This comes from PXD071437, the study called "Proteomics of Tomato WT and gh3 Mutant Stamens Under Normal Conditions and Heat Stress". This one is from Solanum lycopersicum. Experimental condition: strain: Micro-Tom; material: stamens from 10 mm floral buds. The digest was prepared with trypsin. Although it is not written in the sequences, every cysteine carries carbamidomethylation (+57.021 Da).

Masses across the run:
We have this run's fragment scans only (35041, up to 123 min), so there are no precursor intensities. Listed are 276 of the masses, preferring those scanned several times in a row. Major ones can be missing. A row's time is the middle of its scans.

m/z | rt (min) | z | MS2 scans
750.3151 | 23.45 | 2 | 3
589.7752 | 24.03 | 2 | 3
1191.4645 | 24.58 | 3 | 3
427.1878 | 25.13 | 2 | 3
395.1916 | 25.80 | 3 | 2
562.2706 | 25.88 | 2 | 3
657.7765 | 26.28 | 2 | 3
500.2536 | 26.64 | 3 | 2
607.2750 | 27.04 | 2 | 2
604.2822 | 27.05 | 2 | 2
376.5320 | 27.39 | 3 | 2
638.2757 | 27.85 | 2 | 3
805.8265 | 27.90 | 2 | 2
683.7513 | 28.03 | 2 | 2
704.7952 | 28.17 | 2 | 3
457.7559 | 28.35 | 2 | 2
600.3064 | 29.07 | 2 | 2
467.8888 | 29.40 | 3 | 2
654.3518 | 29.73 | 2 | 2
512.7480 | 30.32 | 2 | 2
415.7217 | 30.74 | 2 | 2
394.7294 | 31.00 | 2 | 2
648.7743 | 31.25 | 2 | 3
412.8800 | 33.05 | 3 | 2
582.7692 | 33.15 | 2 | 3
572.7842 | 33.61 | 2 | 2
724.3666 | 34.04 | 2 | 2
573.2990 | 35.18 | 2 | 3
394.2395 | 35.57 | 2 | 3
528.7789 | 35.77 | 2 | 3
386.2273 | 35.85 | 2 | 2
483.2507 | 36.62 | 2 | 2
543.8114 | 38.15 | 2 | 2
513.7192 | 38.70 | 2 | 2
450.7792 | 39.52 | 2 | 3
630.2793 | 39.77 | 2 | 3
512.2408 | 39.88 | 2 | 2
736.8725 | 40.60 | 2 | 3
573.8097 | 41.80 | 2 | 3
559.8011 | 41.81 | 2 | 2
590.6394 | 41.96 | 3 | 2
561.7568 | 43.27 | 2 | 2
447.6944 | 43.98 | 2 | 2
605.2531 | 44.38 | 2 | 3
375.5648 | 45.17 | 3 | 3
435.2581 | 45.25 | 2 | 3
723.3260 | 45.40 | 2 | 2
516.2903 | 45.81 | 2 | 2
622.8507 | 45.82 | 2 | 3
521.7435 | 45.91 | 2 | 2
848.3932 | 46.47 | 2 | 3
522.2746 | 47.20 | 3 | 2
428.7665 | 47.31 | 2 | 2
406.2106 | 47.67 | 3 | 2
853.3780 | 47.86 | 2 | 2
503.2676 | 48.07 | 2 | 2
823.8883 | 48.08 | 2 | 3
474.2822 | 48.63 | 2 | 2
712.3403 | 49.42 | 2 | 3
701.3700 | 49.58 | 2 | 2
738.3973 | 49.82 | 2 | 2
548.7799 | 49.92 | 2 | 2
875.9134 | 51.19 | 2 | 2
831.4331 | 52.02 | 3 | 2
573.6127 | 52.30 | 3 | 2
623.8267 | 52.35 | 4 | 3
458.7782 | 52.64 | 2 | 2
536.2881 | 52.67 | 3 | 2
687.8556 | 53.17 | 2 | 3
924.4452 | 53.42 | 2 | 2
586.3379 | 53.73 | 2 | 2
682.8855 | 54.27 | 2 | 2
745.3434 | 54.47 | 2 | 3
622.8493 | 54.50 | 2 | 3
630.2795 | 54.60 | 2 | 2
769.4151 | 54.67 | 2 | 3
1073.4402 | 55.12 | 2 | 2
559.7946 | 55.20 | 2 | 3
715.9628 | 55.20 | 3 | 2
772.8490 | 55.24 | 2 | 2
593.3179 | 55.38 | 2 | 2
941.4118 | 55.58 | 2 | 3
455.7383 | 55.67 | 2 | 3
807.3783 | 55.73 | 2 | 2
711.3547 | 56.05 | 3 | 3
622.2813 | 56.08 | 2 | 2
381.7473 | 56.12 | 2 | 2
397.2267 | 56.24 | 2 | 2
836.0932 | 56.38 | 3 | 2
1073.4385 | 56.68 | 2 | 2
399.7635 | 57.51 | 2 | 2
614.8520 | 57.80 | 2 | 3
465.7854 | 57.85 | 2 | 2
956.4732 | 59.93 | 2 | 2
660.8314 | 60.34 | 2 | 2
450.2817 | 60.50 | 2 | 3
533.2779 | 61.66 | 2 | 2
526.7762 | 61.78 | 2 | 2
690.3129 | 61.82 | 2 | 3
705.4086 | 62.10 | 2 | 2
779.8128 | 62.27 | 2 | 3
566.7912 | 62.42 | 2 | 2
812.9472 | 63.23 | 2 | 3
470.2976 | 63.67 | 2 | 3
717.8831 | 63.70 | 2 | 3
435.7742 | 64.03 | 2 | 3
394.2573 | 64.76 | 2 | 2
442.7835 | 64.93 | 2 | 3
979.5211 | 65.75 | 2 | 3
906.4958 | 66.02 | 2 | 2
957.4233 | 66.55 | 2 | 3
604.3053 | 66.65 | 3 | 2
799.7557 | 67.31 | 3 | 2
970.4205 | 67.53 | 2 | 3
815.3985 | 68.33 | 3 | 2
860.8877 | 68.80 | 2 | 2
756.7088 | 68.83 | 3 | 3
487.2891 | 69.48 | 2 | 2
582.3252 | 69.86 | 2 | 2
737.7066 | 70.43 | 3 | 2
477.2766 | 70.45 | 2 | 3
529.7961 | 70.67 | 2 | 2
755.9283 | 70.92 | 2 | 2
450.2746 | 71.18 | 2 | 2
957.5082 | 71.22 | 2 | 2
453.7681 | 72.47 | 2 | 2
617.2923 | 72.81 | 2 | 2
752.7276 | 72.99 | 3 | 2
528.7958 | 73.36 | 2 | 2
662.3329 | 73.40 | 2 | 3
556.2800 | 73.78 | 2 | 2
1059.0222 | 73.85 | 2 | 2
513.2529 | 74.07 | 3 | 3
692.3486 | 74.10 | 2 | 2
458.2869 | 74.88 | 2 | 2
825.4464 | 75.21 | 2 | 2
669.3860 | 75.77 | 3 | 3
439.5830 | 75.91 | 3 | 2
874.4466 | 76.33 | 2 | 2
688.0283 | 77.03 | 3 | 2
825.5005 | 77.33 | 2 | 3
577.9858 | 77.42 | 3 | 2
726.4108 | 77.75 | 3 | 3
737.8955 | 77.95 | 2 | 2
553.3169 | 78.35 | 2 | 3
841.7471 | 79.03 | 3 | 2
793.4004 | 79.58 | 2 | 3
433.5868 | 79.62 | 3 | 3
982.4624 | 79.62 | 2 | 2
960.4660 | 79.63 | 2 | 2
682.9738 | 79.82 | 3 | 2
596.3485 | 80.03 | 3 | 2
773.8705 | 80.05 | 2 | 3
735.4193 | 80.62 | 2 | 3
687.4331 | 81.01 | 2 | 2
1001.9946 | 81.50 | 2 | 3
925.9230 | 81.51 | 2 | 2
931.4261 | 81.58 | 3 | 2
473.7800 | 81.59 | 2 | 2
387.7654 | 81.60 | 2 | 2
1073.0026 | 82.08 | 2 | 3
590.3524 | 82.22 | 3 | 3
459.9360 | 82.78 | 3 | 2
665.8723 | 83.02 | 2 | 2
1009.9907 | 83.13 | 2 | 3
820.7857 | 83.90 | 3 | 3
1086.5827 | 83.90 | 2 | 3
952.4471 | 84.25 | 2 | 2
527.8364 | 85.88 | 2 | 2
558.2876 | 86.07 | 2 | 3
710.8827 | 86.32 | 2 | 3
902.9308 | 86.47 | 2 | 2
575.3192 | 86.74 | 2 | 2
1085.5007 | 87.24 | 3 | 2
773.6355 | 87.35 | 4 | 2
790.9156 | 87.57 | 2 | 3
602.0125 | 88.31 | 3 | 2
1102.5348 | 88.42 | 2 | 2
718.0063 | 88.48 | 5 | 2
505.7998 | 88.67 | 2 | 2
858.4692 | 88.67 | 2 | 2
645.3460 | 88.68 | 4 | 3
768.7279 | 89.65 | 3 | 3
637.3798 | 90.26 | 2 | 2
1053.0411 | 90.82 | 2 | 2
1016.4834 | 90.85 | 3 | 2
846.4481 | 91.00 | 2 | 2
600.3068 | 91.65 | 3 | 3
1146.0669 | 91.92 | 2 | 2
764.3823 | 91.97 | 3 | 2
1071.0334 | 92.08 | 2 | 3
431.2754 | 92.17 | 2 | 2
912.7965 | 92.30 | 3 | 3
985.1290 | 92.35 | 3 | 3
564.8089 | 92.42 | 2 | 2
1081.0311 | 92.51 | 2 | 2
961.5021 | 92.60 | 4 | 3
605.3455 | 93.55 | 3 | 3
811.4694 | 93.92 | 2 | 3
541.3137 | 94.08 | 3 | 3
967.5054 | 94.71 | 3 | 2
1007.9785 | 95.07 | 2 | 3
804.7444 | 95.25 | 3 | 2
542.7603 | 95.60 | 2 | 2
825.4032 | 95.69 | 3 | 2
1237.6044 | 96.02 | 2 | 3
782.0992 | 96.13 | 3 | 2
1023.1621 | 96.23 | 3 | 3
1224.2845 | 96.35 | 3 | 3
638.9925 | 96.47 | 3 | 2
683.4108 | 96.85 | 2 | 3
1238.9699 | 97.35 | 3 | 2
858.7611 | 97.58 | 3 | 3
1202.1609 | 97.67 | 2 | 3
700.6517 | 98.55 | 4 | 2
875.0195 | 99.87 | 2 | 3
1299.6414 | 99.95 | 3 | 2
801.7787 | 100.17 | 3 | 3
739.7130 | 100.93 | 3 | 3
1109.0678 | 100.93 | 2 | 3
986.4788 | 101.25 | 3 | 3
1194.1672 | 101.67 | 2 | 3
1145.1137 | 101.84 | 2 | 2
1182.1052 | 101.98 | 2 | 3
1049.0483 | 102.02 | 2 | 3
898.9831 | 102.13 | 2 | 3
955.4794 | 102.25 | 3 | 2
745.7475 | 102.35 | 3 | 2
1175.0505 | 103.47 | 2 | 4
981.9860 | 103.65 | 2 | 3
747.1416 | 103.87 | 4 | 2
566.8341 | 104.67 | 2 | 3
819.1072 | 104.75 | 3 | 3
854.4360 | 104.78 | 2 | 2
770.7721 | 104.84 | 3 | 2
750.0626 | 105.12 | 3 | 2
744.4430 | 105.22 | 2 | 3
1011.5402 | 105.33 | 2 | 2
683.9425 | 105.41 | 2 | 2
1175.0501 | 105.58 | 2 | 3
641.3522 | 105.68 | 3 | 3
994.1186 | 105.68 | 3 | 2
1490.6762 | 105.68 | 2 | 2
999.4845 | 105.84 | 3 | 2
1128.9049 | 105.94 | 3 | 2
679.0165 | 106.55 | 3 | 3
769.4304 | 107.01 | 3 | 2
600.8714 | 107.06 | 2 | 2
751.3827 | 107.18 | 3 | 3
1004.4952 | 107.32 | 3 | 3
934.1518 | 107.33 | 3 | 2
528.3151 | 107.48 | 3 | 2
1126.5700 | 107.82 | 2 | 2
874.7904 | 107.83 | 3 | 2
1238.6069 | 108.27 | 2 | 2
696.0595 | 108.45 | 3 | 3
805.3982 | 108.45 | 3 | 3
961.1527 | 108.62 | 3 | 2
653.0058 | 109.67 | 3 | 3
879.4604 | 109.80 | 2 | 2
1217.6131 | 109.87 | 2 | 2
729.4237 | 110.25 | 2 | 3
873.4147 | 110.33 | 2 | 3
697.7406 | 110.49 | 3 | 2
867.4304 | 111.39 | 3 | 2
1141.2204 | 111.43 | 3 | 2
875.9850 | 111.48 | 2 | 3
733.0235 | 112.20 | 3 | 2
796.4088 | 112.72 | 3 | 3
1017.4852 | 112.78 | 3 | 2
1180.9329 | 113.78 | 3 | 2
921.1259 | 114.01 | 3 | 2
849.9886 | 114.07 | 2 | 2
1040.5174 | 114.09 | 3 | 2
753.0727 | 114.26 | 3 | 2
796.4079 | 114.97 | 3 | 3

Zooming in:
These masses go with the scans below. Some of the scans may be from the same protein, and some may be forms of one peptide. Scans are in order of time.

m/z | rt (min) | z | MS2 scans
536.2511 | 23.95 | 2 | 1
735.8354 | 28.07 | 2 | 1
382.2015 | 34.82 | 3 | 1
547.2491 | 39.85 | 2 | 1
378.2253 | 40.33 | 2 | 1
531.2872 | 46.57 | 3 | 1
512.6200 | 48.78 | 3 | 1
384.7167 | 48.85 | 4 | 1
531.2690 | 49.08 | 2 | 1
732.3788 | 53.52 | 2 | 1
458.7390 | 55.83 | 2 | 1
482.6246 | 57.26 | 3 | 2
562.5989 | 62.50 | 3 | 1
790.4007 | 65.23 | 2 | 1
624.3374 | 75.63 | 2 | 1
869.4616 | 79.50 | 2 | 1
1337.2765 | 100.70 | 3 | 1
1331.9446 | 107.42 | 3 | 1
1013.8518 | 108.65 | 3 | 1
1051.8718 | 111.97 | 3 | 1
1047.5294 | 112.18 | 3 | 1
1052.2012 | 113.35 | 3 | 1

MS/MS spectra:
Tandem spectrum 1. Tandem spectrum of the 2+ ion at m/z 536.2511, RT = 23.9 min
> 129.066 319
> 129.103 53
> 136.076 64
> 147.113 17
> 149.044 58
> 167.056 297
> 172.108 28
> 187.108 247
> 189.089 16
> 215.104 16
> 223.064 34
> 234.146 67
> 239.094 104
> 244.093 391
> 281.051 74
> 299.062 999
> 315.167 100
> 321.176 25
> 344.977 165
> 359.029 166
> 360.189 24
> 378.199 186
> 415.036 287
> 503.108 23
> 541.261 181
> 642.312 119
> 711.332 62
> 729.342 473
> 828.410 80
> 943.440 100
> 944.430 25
Putative peptide: GADVSTYGSSK, probability 0.99
Labelled peaks: 129.07 = b2, 129.10 = y1-H2O, 136.08 = imm. Y, 147.11 = y1, 187.11 = internal-VS, 189.09 = internal-ST, 215.10 = internal-DV, 234.15 = y2, 244.09 = b3, 321.18 = y3, 360.19 = y4-H2O, 378.20 = y4, 541.26 = y5, 642.31 = y6, 711.33 = y7-H2O, 729.34 = y7, 828.41 = y8, 943.44 = y9

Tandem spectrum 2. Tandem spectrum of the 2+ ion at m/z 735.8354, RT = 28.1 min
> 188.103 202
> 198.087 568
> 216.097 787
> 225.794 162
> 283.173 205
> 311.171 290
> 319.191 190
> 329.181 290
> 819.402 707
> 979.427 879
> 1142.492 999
Putative peptide: NTIYCGGSGNGATAK, probability 0.90
Labelled peaks: 188.10 = a2, 198.09 = b2-H2O, 216.10 = b2, 311.17 = b3-H2O, 329.18 = b3, 819.40 = y10, 979.43 = y11, 1142.49 = y12

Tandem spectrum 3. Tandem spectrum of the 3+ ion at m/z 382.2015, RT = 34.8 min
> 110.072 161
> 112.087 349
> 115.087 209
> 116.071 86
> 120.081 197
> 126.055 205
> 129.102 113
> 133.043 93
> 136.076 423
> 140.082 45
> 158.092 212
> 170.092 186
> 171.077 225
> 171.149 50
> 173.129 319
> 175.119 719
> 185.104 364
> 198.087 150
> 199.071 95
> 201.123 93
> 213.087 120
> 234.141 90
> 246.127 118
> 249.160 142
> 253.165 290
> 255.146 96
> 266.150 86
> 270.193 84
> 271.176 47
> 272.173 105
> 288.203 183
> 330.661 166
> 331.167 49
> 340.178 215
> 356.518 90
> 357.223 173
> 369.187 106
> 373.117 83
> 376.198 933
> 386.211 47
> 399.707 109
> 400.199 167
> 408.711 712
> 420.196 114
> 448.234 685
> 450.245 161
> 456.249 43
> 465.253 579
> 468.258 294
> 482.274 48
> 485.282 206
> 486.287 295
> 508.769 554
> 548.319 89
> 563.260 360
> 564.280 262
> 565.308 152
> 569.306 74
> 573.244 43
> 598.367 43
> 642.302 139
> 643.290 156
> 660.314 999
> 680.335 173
Putative peptide: QSLRPDCLR, probability 0.99
Labelled peaks: 112.09 = imm. R-NH3, 133.04 = imm. C(cam), 158.09 = y1-NH3, 173.13 = internal-SL-CO, 175.12 = y1, 198.09 = b2-H2O, 199.07 = b2-NH3, 201.12 = internal-SL, 213.09 = internal-PD, 234.14 = b4-H2O 2+, 270.19 = y2-H2O, 271.18 = y2-NH3, 288.20 = y2, 330.66 = y5 2+, 340.18 = b6-H2O 2+, 357.22 = internal-SLR, 369.19 = internal-RPD, 373.12 = internal-PDC, 376.20 = precursor-H2O 3+, 399.71 = y6-H2O 2+, 400.20 = y6-NH3 2+, 408.71 = y6 2+, 420.20 = b7-H2O 2+, 448.23 = y3, 456.25 = y7-H2O 2+, 465.25 = y7 2+, 468.26 = b4-NH3, 482.27 = internal-LRPD, 485.28 = b4, 508.77 = y8 2+, 563.26 = y4, 565.31 = b5-NH3, 642.30 = y5-H2O, 643.29 = y5-NH3, 660.31 = y5, 680.34 = b6-NH3

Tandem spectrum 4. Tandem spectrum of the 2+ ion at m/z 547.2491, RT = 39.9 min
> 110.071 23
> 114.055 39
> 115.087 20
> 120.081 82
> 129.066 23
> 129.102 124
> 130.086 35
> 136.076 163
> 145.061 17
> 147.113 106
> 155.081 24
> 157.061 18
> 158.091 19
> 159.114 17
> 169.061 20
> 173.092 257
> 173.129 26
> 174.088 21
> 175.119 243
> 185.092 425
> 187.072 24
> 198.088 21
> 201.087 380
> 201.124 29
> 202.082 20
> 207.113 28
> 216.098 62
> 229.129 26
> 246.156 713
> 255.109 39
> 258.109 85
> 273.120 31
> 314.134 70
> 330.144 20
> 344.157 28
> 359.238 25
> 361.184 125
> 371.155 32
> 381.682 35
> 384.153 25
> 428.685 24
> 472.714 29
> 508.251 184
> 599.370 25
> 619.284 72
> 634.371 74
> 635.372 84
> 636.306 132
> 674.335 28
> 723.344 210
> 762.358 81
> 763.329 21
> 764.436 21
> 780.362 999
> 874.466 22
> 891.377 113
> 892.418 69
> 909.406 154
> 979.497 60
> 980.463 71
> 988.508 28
Putative peptide: [Acetyl]-AAEGSQFDAR, probability 0.99
Labelled peaks: 114.06 = b1, 120.08 = imm. F, 145.06 = internal-GS, 158.09 = y1-NH3, 169.06 = internal-EG-H2O, 173.09 = internal-AE-CO, 175.12 = y1, 185.09 = b2, 187.07 = internal-EG, 198.09 = internal-SQ-H2O, 201.09 = internal-AE, 216.10 = internal-SQ, 229.13 = y2-NH3, 246.16 = y2, 255.11 = internal-GSQ-H2O, 258.11 = internal-AEG, 273.12 = internal-GSQ, 314.13 = b3, 344.16 = y3-NH3, 361.18 = y3, 371.16 = b4, 381.68 = y7-H2O 2+, 508.25 = y4, 619.28 = y5-NH3, 636.31 = y5, 723.34 = y6, 762.36 = y7-H2O, 780.36 = y7, 909.41 = y8

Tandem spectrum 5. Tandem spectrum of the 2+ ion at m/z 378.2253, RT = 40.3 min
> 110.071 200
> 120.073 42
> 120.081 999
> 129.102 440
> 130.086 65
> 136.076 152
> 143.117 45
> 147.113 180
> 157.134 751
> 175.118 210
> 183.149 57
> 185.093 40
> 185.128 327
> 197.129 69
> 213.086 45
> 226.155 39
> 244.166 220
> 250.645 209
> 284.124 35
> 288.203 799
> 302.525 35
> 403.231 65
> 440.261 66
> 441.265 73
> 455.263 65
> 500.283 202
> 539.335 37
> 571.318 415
Putative peptide: AIAPDLR, probability 0.99
Labelled peaks: 157.13 = a2, 175.12 = y1, 185.09 = internal-PD-CO, 185.13 = b2, 213.09 = internal-PD, 250.65 = y4 2+, 284.12 = internal-APD, 288.20 = y2, 403.23 = y3, 500.28 = y4, 571.32 = y5

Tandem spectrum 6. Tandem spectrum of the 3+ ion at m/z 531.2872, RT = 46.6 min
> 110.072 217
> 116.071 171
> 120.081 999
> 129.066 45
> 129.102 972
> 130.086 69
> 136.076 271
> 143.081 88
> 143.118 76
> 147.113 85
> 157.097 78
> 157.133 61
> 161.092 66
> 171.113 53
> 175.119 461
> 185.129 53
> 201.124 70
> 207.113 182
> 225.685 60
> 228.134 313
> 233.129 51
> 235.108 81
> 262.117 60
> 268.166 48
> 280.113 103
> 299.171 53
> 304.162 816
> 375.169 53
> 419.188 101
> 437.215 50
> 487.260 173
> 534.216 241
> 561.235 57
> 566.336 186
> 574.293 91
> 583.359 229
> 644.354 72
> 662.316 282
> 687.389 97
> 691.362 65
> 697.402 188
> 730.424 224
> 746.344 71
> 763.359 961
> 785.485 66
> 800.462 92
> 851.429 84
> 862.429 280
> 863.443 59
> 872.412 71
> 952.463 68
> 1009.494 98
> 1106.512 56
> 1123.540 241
Putative peptide: KGVAINFVTKDDER, probability 0.99
Labelled peaks: 120.08 = imm. F, 129.10 = internal-GV-CO, 143.12 = internal-VA-CO, 157.10 = internal-GV, 157.13 = internal-AI-CO, 171.11 = internal-VA, 175.12 = y1, 185.13 = internal-AI, 201.12 = internal-VT, 228.13 = internal-IN, 262.12 = internal-NF, 268.17 = b3-NH3, 299.17 = internal-AIN, 304.16 = y2, 419.19 = y3, 534.22 = y4, 566.34 = b6-NH3, 583.36 = b6, 662.32 = y5, 730.42 = b7, 763.36 = y6, 862.43 = y7, 1009.49 = y8, 1106.51 = y9-NH3, 1123.54 = y9

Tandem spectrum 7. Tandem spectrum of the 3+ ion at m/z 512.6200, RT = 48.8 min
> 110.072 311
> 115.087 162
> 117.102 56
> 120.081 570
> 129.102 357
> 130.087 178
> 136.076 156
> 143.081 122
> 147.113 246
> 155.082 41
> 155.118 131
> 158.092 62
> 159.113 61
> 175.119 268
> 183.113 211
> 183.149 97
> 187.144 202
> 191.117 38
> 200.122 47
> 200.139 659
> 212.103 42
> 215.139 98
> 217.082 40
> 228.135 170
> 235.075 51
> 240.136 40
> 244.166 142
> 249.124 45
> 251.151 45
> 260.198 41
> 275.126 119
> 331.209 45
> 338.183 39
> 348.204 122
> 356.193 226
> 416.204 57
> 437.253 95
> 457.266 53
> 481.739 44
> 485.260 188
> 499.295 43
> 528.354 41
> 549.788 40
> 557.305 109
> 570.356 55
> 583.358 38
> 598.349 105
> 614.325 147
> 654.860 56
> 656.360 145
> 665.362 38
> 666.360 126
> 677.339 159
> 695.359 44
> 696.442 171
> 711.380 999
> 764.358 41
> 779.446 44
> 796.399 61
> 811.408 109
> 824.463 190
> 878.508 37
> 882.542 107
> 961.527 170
Putative peptide: NLPIHHIPGPEGVR, probability 0.99
Labelled peaks: 110.07 = imm. H, 158.09 = y1-NH3, 175.12 = y1, 200.14 = a2, 228.14 = b2, 331.21 = y3, 348.20 = internal-PIH, 356.19 = y7 2+, 485.26 = internal-PIHH, 549.79 = y10 2+, 557.31 = y5, 598.35 = internal-PIHHI, 614.33 = y6, 654.86 = y12 2+, 695.36 = b6-NH3, 711.38 = y7, 824.46 = y8, 961.53 = y9

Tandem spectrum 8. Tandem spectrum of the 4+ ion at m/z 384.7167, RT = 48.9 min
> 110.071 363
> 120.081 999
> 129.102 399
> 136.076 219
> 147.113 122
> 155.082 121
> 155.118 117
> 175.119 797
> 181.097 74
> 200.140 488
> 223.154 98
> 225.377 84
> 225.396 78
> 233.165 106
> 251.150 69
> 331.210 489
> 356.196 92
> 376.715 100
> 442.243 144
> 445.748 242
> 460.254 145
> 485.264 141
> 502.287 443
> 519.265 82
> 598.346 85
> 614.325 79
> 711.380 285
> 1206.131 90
Same neutral mass as scan 7, at another charge and at about the same time. Recurring here: scan 7's y1, y3, y6, y7 and y7 2+.
Putative peptide: NLPIHHIPGPEGVR, probability 0.90
Labelled peaks: 110.07 = imm. H, 155.08 = internal-PG, 175.12 = y1, 200.14 = a2, 223.15 = internal-IH-CO, 251.15 = internal-IH, 331.21 = y3, 356.20 = y7 2+, 442.24 = y4-H2O, 460.25 = y4, 485.26 = internal-PIHH, 598.35 = internal-PIHHI, 614.33 = y6, 711.38 = y7

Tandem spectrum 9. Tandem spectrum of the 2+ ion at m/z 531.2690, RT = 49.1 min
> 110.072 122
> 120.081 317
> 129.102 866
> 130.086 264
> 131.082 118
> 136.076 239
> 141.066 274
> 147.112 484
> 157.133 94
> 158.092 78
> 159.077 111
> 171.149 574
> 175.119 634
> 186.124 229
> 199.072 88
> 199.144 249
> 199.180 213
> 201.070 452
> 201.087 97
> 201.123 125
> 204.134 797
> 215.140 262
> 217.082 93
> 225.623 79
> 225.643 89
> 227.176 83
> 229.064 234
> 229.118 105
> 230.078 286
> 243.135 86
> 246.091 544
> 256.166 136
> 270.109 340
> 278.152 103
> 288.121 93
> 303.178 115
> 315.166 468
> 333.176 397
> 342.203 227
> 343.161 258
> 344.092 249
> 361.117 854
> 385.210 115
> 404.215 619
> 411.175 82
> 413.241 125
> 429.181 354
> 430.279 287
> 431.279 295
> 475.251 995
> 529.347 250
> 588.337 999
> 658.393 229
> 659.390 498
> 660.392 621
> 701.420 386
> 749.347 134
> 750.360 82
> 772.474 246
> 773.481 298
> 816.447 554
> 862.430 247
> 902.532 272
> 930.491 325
Putative peptide: MNDLLAAEGK, probability 0.99
Labelled peaks: 129.10 = y1-H2O, 130.09 = y1-NH3, 147.11 = y1, 186.12 = y2-H2O, 199.18 = internal-LL-CO, 201.09 = internal-AE, 201.12 = internal-DL-CO, 204.13 = y2, 227.18 = internal-LL, 229.06 = b2-NH3, 229.12 = internal-DL, 230.08 = internal-ND, 246.09 = b2, 256.17 = internal-LAA, 315.17 = y3-H2O, 333.18 = y3, 342.20 = internal-DLL, 343.16 = internal-NDL, 344.09 = b3-NH3, 361.12 = b3, 385.21 = internal-LAAE, 404.22 = y4, 413.24 = internal-DLLA, 475.25 = y5, 588.34 = y6, 701.42 = y7, 816.45 = y8, 930.49 = y9

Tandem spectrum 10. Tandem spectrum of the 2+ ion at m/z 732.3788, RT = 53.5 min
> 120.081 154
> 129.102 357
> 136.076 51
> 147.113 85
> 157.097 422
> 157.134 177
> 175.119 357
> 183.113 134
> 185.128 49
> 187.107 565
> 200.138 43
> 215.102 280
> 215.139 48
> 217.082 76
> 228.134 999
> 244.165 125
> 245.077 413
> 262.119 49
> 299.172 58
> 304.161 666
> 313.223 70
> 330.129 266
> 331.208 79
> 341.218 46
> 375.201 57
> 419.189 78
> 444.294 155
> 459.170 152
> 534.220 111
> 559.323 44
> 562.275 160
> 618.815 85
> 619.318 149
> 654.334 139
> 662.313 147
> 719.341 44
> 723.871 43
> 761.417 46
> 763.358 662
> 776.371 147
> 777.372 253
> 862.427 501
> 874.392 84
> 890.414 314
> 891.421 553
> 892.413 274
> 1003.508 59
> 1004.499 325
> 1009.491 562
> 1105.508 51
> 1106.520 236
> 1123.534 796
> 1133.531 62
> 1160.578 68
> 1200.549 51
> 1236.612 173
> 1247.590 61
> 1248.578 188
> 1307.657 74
Relative to scan 6, this peptide measures about 128.10 Da lighter. Shared peaks include that scan's y2, y3, y4, y5, y6, y7, y8 and y9.
Putative peptide: GVAINFVTKDDER, probability 0.99
Labelled peaks: 120.08 = imm. F, 129.10 = a2, 157.10 = b2, 157.13 = internal-AI-CO, 175.12 = y1, 185.13 = internal-AI, 200.14 = a3, 217.08 = internal-DE-CO, 228.13 = b3, 245.08 = internal-DE, 262.12 = internal-NF, 299.17 = internal-AIN, 304.16 = y2, 313.22 = a4, 341.22 = b4, 375.20 = internal-INF, 419.19 = y3, 534.22 = y4, 562.28 = y9 2+, 618.82 = y10 2+, 654.33 = y11 2+, 662.31 = y5, 723.87 = precursor-NH3 2+, 763.36 = y6, 862.43 = y7, 1009.49 = y8, 1106.52 = y9-NH3, 1123.53 = y9, 1236.61 = y10, 1307.66 = y11

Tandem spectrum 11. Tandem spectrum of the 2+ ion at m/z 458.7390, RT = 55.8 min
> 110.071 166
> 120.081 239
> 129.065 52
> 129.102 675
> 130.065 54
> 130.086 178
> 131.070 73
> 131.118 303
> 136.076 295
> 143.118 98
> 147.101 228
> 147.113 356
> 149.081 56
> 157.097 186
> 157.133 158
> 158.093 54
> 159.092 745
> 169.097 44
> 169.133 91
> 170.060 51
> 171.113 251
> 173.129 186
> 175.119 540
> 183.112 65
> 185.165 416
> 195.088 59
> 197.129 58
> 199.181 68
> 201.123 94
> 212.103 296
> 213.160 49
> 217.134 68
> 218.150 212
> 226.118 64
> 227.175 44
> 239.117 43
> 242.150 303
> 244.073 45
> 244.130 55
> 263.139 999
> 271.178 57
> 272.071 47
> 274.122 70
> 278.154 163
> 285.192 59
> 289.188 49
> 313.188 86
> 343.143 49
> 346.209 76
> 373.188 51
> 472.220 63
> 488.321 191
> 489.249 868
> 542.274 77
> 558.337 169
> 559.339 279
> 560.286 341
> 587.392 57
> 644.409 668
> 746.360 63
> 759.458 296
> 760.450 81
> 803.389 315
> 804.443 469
Putative peptide: LGWAPNMK, probability 0.99
Labelled peaks: 129.10 = y1-H2O, 130.09 = y1-NH3, 143.12 = a2, 147.11 = y1, 159.09 = imm. W, 171.11 = b2, 278.15 = y2, 343.14 = internal-PNM, 472.22 = y4-NH3, 489.25 = y4, 560.29 = y5, 746.36 = y6, 803.39 = y7

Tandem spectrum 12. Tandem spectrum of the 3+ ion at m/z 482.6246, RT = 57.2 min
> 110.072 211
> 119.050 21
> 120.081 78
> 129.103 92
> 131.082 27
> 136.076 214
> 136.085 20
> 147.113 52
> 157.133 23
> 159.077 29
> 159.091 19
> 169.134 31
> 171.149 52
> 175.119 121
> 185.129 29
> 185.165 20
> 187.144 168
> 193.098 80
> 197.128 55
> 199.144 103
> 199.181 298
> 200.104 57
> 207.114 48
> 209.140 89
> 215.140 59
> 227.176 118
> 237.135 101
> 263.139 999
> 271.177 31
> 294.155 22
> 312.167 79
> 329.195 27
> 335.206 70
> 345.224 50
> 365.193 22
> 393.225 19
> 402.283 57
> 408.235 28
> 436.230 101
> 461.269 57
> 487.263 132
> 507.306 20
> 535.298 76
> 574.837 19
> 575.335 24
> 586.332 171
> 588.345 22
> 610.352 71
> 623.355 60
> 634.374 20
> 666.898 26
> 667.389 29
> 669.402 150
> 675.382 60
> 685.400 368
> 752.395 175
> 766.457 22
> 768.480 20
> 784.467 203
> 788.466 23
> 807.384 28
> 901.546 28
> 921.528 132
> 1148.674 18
Putative peptide: ILAAGVHVVVGTPGR, probability 0.99
Labelled peaks: 110.07 = imm. H, 175.12 = y1, 199.18 = a2, 200.10 = internal-AAG, 207.11 = y4-NH3 2+, 227.18 = b2, 294.16 = internal-GVH, 312.17 = y3-NH3, 329.20 = y3, 365.19 = internal-AGVH, 393.23 = internal-GVHV, 461.27 = y9 2+, 487.26 = y5, 574.84 = y12 2+, 575.34 = y12 2+ 13C, 586.33 = y6, 610.35 = y13 2+, 666.90 = y14 2+, 667.39 = y7-H2O, 685.40 = y7, 766.46 = y8-H2O, 784.47 = y8, 921.53 = y9, 1148.67 = y12

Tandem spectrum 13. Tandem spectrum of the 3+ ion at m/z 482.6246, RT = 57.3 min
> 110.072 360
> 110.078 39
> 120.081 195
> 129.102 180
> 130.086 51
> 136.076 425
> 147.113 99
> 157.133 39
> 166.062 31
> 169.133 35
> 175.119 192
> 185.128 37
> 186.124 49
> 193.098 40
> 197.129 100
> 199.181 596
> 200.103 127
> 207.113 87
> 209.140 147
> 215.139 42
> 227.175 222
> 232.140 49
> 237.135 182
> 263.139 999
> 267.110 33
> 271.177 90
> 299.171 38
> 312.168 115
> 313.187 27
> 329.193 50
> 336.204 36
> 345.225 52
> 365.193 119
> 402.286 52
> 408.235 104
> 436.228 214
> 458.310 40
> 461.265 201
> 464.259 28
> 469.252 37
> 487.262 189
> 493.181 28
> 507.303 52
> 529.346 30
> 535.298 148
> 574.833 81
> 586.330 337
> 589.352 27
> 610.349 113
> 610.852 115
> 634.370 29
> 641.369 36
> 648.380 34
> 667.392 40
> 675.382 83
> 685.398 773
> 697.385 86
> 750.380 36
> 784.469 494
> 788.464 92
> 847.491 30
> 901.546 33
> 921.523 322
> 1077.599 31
Same precursor as scan 12 and at about the same time. Recurring here: scan 12's y5, y6, y7, y8, y9, y9 2+, y12 2+ and y13 2+.
Putative peptide: ILAAGVHVVVGTPGR, probability 0.99
Labelled peaks: 110.07 = imm. H, 157.13 = internal-LA-CO, 175.12 = y1, 185.13 = internal-LA, 199.18 = a2, 200.10 = internal-AAG, 207.11 = y4-NH3 2+, 209.14 = internal-VH-CO, 227.18 = b2, 232.14 = y2, 237.14 = internal-VH, 299.17 = internal-AAGV, 312.17 = y3-NH3, 313.19 = internal-LAAG, 329.19 = y3, 336.20 = internal-VHV, 365.19 = internal-AGVH, 461.27 = y9 2+, 469.25 = y5-H2O, 487.26 = y5, 574.83 = y12 2+, 586.33 = y6, 610.35 = y13 2+, 610.85 = y13 2+ 13C, 667.39 = y7-H2O, 685.40 = y7, 784.47 = y8, 921.52 = y9

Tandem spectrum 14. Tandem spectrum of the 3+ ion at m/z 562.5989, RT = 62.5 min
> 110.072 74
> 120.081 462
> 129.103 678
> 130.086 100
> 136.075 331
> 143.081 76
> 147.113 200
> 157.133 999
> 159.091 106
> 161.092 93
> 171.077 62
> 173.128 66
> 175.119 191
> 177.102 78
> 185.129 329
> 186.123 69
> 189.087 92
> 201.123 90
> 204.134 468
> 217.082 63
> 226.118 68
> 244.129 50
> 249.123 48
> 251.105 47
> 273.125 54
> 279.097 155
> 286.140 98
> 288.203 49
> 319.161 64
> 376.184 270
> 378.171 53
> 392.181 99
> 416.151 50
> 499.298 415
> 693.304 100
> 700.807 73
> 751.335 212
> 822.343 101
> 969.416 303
Putative peptide: ALTSTDKFEMWGDGK, probability 0.99
Labelled peaks: 120.08 = imm. F, 129.10 = y1-H2O, 130.09 = y1-NH3, 147.11 = y1, 157.13 = a2, 159.09 = imm. W, 161.09 = internal-TS-CO, 171.08 = internal-TS-H2O, 185.13 = b2, 186.12 = y2-H2O, 189.09 = internal-TS, 204.13 = y2, 217.08 = internal-TD, 244.13 = internal-DK, 273.13 = y5-NH3 2+, 319.16 = y3, 376.18 = y4, 693.30 = y6, 700.81 = y12 2+, 751.34 = y13 2+, 822.34 = y7, 969.42 = y8

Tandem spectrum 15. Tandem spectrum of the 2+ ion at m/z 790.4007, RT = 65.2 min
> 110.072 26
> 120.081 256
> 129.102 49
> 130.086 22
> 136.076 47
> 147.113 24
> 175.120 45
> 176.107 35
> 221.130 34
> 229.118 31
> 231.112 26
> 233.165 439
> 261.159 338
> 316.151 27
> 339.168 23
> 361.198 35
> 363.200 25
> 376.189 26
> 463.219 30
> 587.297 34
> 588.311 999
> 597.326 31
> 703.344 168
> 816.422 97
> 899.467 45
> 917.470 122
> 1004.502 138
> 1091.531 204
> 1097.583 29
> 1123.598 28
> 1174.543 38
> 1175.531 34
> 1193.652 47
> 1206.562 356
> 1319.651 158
Putative peptide: LFIDSSTIDPQTSR, probability 0.99
Labelled peaks: 120.08 = imm. F, 175.12 = y1, 229.12 = internal-ID, 233.17 = a2, 261.16 = b2, 316.15 = internal-IDS, 363.20 = y3, 376.19 = internal-FID, 463.22 = internal-FIDS, 588.31 = y5, 703.34 = y6, 816.42 = y7, 899.47 = y8-H2O, 917.47 = y8, 1004.50 = y9, 1091.53 = y10, 1206.56 = y11, 1319.65 = y12

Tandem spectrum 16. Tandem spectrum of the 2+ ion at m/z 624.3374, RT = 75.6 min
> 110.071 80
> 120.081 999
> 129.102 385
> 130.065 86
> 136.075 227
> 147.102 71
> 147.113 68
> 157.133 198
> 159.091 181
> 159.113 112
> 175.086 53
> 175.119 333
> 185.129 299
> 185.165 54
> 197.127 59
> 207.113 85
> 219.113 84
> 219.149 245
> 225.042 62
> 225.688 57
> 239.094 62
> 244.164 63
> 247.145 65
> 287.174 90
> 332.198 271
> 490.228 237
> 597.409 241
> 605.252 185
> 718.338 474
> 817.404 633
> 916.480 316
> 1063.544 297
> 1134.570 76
Putative peptide: IAFVVLDEADR, probability 0.99
Labelled peaks: 120.08 = imm. F, 157.13 = a2, 175.12 = y1, 185.13 = b2, 219.11 = internal-AF, 219.15 = internal-FV-CO, 247.15 = internal-FV, 332.20 = b3, 490.23 = y4, 605.25 = y5, 718.34 = y6, 817.40 = y7, 916.48 = y8, 1063.54 = y9, 1134.57 = y10

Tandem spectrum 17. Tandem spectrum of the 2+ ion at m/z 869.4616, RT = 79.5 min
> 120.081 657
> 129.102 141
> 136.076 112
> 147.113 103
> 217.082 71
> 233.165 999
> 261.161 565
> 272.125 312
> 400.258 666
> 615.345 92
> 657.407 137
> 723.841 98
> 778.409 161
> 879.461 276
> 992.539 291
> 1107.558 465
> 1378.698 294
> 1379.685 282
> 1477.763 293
Putative peptide: FIVGDVDLTYNTPGVK, probability 0.90
Labelled peaks: 120.08 = imm. F, 129.10 = y1-H2O, 136.08 = imm. Y, 147.11 = y1, 233.17 = a2, 261.16 = b2, 272.13 = internal-VGD, 400.26 = y4, 615.35 = y6, 778.41 = y7, 879.46 = y8, 992.54 = y9, 1107.56 = y10, 1378.70 = y13, 1477.76 = y14

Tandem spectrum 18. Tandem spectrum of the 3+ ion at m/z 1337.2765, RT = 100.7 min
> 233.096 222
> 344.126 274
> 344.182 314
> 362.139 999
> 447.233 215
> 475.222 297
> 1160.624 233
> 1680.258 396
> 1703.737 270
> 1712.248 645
Putative peptide: MTELLGTEQQEFFTSYDEVHDSFDAM[Oxidation]GLQENLLR, probability 0.60; else another sequence or form, probability 0.40
Labelled peaks: 233.10 = b2, 344.13 = b3-H2O, 344.18 = internal-TEL, 362.14 = b3, 475.22 = b4, 1160.62 = y10

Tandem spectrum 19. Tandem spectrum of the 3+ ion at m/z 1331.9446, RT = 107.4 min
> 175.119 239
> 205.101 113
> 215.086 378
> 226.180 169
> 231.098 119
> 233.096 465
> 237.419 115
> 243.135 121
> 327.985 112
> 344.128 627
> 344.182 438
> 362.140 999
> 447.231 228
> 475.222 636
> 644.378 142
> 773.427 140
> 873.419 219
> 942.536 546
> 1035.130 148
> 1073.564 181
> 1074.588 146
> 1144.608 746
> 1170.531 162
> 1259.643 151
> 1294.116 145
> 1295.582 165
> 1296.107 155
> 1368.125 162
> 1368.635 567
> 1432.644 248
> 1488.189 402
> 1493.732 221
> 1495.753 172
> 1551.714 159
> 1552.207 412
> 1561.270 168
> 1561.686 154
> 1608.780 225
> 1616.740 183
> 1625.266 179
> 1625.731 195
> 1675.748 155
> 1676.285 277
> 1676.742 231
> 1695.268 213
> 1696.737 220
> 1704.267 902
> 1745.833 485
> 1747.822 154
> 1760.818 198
Putative peptide: MTELLGTEQQEFFTSYDEVHDSFDAMGLQENLLR, probability 0.90
Labelled peaks: 175.12 = y1, 205.10 = a2, 215.09 = b2-H2O, 231.10 = internal-TE, 233.10 = b2, 243.14 = internal-EL, 344.13 = b3-H2O, 344.18 = internal-TEL, 362.14 = b3, 447.23 = a4, 475.22 = b4, 644.38 = y5, 873.42 = y15 2+, 942.54 = y8, 1073.56 = y9, 1144.61 = y10, 1259.64 = y11, 1294.12 = y22 2+, 1493.73 = y13, 1551.71 = y26-NH3 2+, 1552.21 = y26-NH3 2+ 13C, 1608.78 = y14, 1675.75 = b29 2+, 1695.27 = y29-NH3 2+, 1745.83 = y15

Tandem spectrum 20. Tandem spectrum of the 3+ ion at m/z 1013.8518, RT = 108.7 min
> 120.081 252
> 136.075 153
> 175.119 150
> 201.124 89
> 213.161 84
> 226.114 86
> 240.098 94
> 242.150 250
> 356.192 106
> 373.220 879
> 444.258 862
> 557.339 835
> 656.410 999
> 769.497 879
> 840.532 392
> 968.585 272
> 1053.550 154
Putative peptide: ATFCSGVLQQLDYSLVECQALVLAPTR, probability 0.90
Labelled peaks: 120.08 = imm. F, 136.08 = imm. Y, 175.12 = y1, 201.12 = internal-SL, 213.16 = internal-VL, 242.15 = internal-LQ, 356.19 = y3-NH3, 373.22 = y3, 444.26 = y4, 557.34 = y5, 656.41 = y6, 769.50 = y7, 840.53 = y8, 968.59 = y9

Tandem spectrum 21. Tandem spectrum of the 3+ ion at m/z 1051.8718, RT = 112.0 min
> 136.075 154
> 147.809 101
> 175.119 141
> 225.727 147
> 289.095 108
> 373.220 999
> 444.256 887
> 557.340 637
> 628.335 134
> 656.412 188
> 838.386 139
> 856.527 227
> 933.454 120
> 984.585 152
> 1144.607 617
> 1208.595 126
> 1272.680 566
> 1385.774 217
Putative peptide: TATFCSGILQQLDYGLIQCQSLVLAPTR, probability 0.90
Labelled peaks: 136.08 = imm. Y, 175.12 = y1, 289.10 = internal-QC, 373.22 = y3, 444.26 = y4, 557.34 = y5, 628.34 = y11-NH3 2+, 656.41 = y6, 838.39 = b8, 856.53 = y8, 933.45 = b9-H2O, 984.59 = y9, 1144.61 = y10, 1272.68 = y11, 1385.77 = y12

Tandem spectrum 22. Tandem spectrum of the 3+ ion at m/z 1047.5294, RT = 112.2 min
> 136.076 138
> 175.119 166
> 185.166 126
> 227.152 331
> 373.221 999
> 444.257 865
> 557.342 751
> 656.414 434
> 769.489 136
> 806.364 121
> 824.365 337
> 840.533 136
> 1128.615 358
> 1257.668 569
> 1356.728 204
Relative to scan 20, this peptide measures about 101.03 Da heavier. The peaks in common include that scan's y1, y3, y4, y5, y6, y7 and y8.
Putative peptide: TATFCSGVLQQLDYSLVECQALVLAPTR, probability 0.90
Labelled peaks: 136.08 = imm. Y, 175.12 = y1, 373.22 = y3, 444.26 = y4, 557.34 = y5, 656.41 = y6, 769.49 = y7, 806.36 = b8-H2O, 824.37 = b8, 840.53 = y8, 1128.62 = y10, 1257.67 = y11, 1356.73 = y12

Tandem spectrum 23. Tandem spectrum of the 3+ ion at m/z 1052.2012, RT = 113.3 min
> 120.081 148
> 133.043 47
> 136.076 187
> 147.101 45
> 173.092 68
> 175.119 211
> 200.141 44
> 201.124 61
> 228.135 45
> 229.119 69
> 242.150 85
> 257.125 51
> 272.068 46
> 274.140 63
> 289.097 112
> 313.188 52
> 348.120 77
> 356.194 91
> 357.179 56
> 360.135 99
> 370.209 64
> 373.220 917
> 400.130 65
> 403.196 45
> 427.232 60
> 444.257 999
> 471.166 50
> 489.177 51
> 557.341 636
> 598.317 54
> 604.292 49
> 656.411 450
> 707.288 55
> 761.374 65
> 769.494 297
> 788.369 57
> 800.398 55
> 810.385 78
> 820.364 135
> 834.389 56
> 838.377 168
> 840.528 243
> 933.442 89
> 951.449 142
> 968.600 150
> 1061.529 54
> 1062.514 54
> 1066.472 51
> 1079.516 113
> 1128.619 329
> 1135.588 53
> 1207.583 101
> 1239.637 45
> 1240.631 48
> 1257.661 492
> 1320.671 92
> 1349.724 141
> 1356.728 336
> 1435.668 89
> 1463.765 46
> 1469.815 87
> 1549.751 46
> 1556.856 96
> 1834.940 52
Putative peptide: TATFCSGILQQLDYSLVECQALVLAPTR, probability 0.99
Labelled peaks: 120.08 = imm. F, 133.04 = imm. C(cam), 136.08 = imm. Y, 173.09 = b2, 175.12 = y1, 201.12 = internal-SL, 229.12 = internal-LD, 242.15 = internal-LQ, 257.13 = internal-QQ, 274.14 = b3, 289.10 = internal-CQ, 313.19 = internal-QAL, 356.19 = y3-NH3, 357.18 = internal-QLD, 360.14 = internal-CQA, 370.21 = internal-LQQ, 373.22 = y3, 403.20 = b4-H2O, 427.23 = y4-NH3, 444.26 = y4, 489.18 = internal-ECQA, 557.34 = y5, 656.41 = y6, 707.29 = b7-H2O, 769.49 = y7, 810.39 = a8, 820.36 = b8-H2O, 838.38 = b8, 840.53 = y8, 933.44 = b9-H2O, 1079.52 = b10, 1128.62 = y10, 1207.58 = b11, 1240.63 = y11-NH3, 1257.66 = y11, 1320.67 = b12, 1356.73 = y12, 1469.82 = y13, 1556.86 = y14, 1834.94 = y16

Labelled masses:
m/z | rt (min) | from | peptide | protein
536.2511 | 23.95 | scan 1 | GADVSTYGSSK | GME2
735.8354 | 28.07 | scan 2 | NTIYCGGSGNGATAK | 3-hydroxyisobutyrate dehydrogenase (A0A3Q7EWD4)
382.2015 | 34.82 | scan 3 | QSLRPDCLR | RNA helicase (A0A3Q7GY20)
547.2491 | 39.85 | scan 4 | [Acetyl]-AAEGSQFDAR | a variant or close relative of RNA helicase (A0A3Q7GY20)
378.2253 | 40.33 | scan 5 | AIAPDLR | soluble epoxide hydrolase (A0A3Q7GSR9)
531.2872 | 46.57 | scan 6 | KGVAINFVTKDDER | a variant or close relative of RNA helicase (A0A3Q7GY20)
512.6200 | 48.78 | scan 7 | NLPIHHIPGPEGVR | GME2
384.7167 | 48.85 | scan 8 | NLPIHHIPGPEGVR | GME2
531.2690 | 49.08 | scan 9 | MNDLLAAEGK | RNA helicase (A0A3Q7GY20)
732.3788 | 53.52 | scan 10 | GVAINFVTKDDER | a variant or close relative of RNA helicase (A0A3Q7GY20)
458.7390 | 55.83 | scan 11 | LGWAPNMK | GME2
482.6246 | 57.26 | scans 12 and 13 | ILAAGVHVVVGTPGR | RNA helicase (A0A3Q7GY20)
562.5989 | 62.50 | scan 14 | ALTSTDKFEMWGDGK | GME2
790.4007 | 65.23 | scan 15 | LFIDSSTIDPQTSR | 3-hydroxyisobutyrate dehydrogenase (A0A3Q7EWD4)
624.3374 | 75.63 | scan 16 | IAFVVLDEADR | a variant or close relative of RNA helicase (A0A3Q7GY20)
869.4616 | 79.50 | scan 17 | FIVGDVDLTYNTPGVK | soluble epoxide hydrolase (A0A3Q7GSR9)
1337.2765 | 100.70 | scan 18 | MTELLGTEQQEFFTSYDEVHDSFDAM[Oxidation]GLQENLLR (uncertain) | a variant or close relative of RNA helicase (A0A3Q7GY20), if the peptide is right
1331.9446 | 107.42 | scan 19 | MTELLGTEQQEFFTSYDEVHDSFDAMGLQENLLR | a variant or close relative of RNA helicase (A0A3Q7GY20)
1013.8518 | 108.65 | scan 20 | ATFCSGVLQQLDYSLVECQALVLAPTR | a variant or close relative of RNA helicase (A0A3Q7GY20)
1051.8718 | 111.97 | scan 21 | TATFCSGILQQLDYGLIQCQSLVLAPTR | RNA helicase (A0A3Q7GY20)
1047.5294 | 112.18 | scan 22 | TATFCSGVLQQLDYSLVECQALVLAPTR | a variant or close relative of RNA helicase (A0A3Q7GY20)
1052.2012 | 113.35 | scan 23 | TATFCSGILQQLDYSLVECQALVLAPTR | a variant or close relative of RNA helicase (A0A3Q7GY20)

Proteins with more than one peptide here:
- Scans 1, 7, 8, 11 and 14: 4 peptides of GDP-mannose 3',5'-epimerase (GME2, C6K2L0). These scans cover residues 225-239, 290-303, 316-323 and 346-356 of its 376 residues.
- Scans 2 and 15: 2 peptides of 3-hydroxyisobutyrate dehydrogenase (A0A3Q7EWD4). These scans cover residues 125-138 and 202-216 of its 344 residues.
- Scans 3, 4, 6, 9, 10, 12, 13, 16, 19, 20, 21, 22 and 23: 12 peptides of RNA helicase (LOC101244494, A0A3Q7GY20) or of its close relatives. Scan 18 may belong here too.
- Scans 5 and 17: 2 peptides of soluble epoxide hydrolase (LOC101260234, A0A3Q7GSR9). These scans cover residues 55-61 and 256-271 of its 318 residues.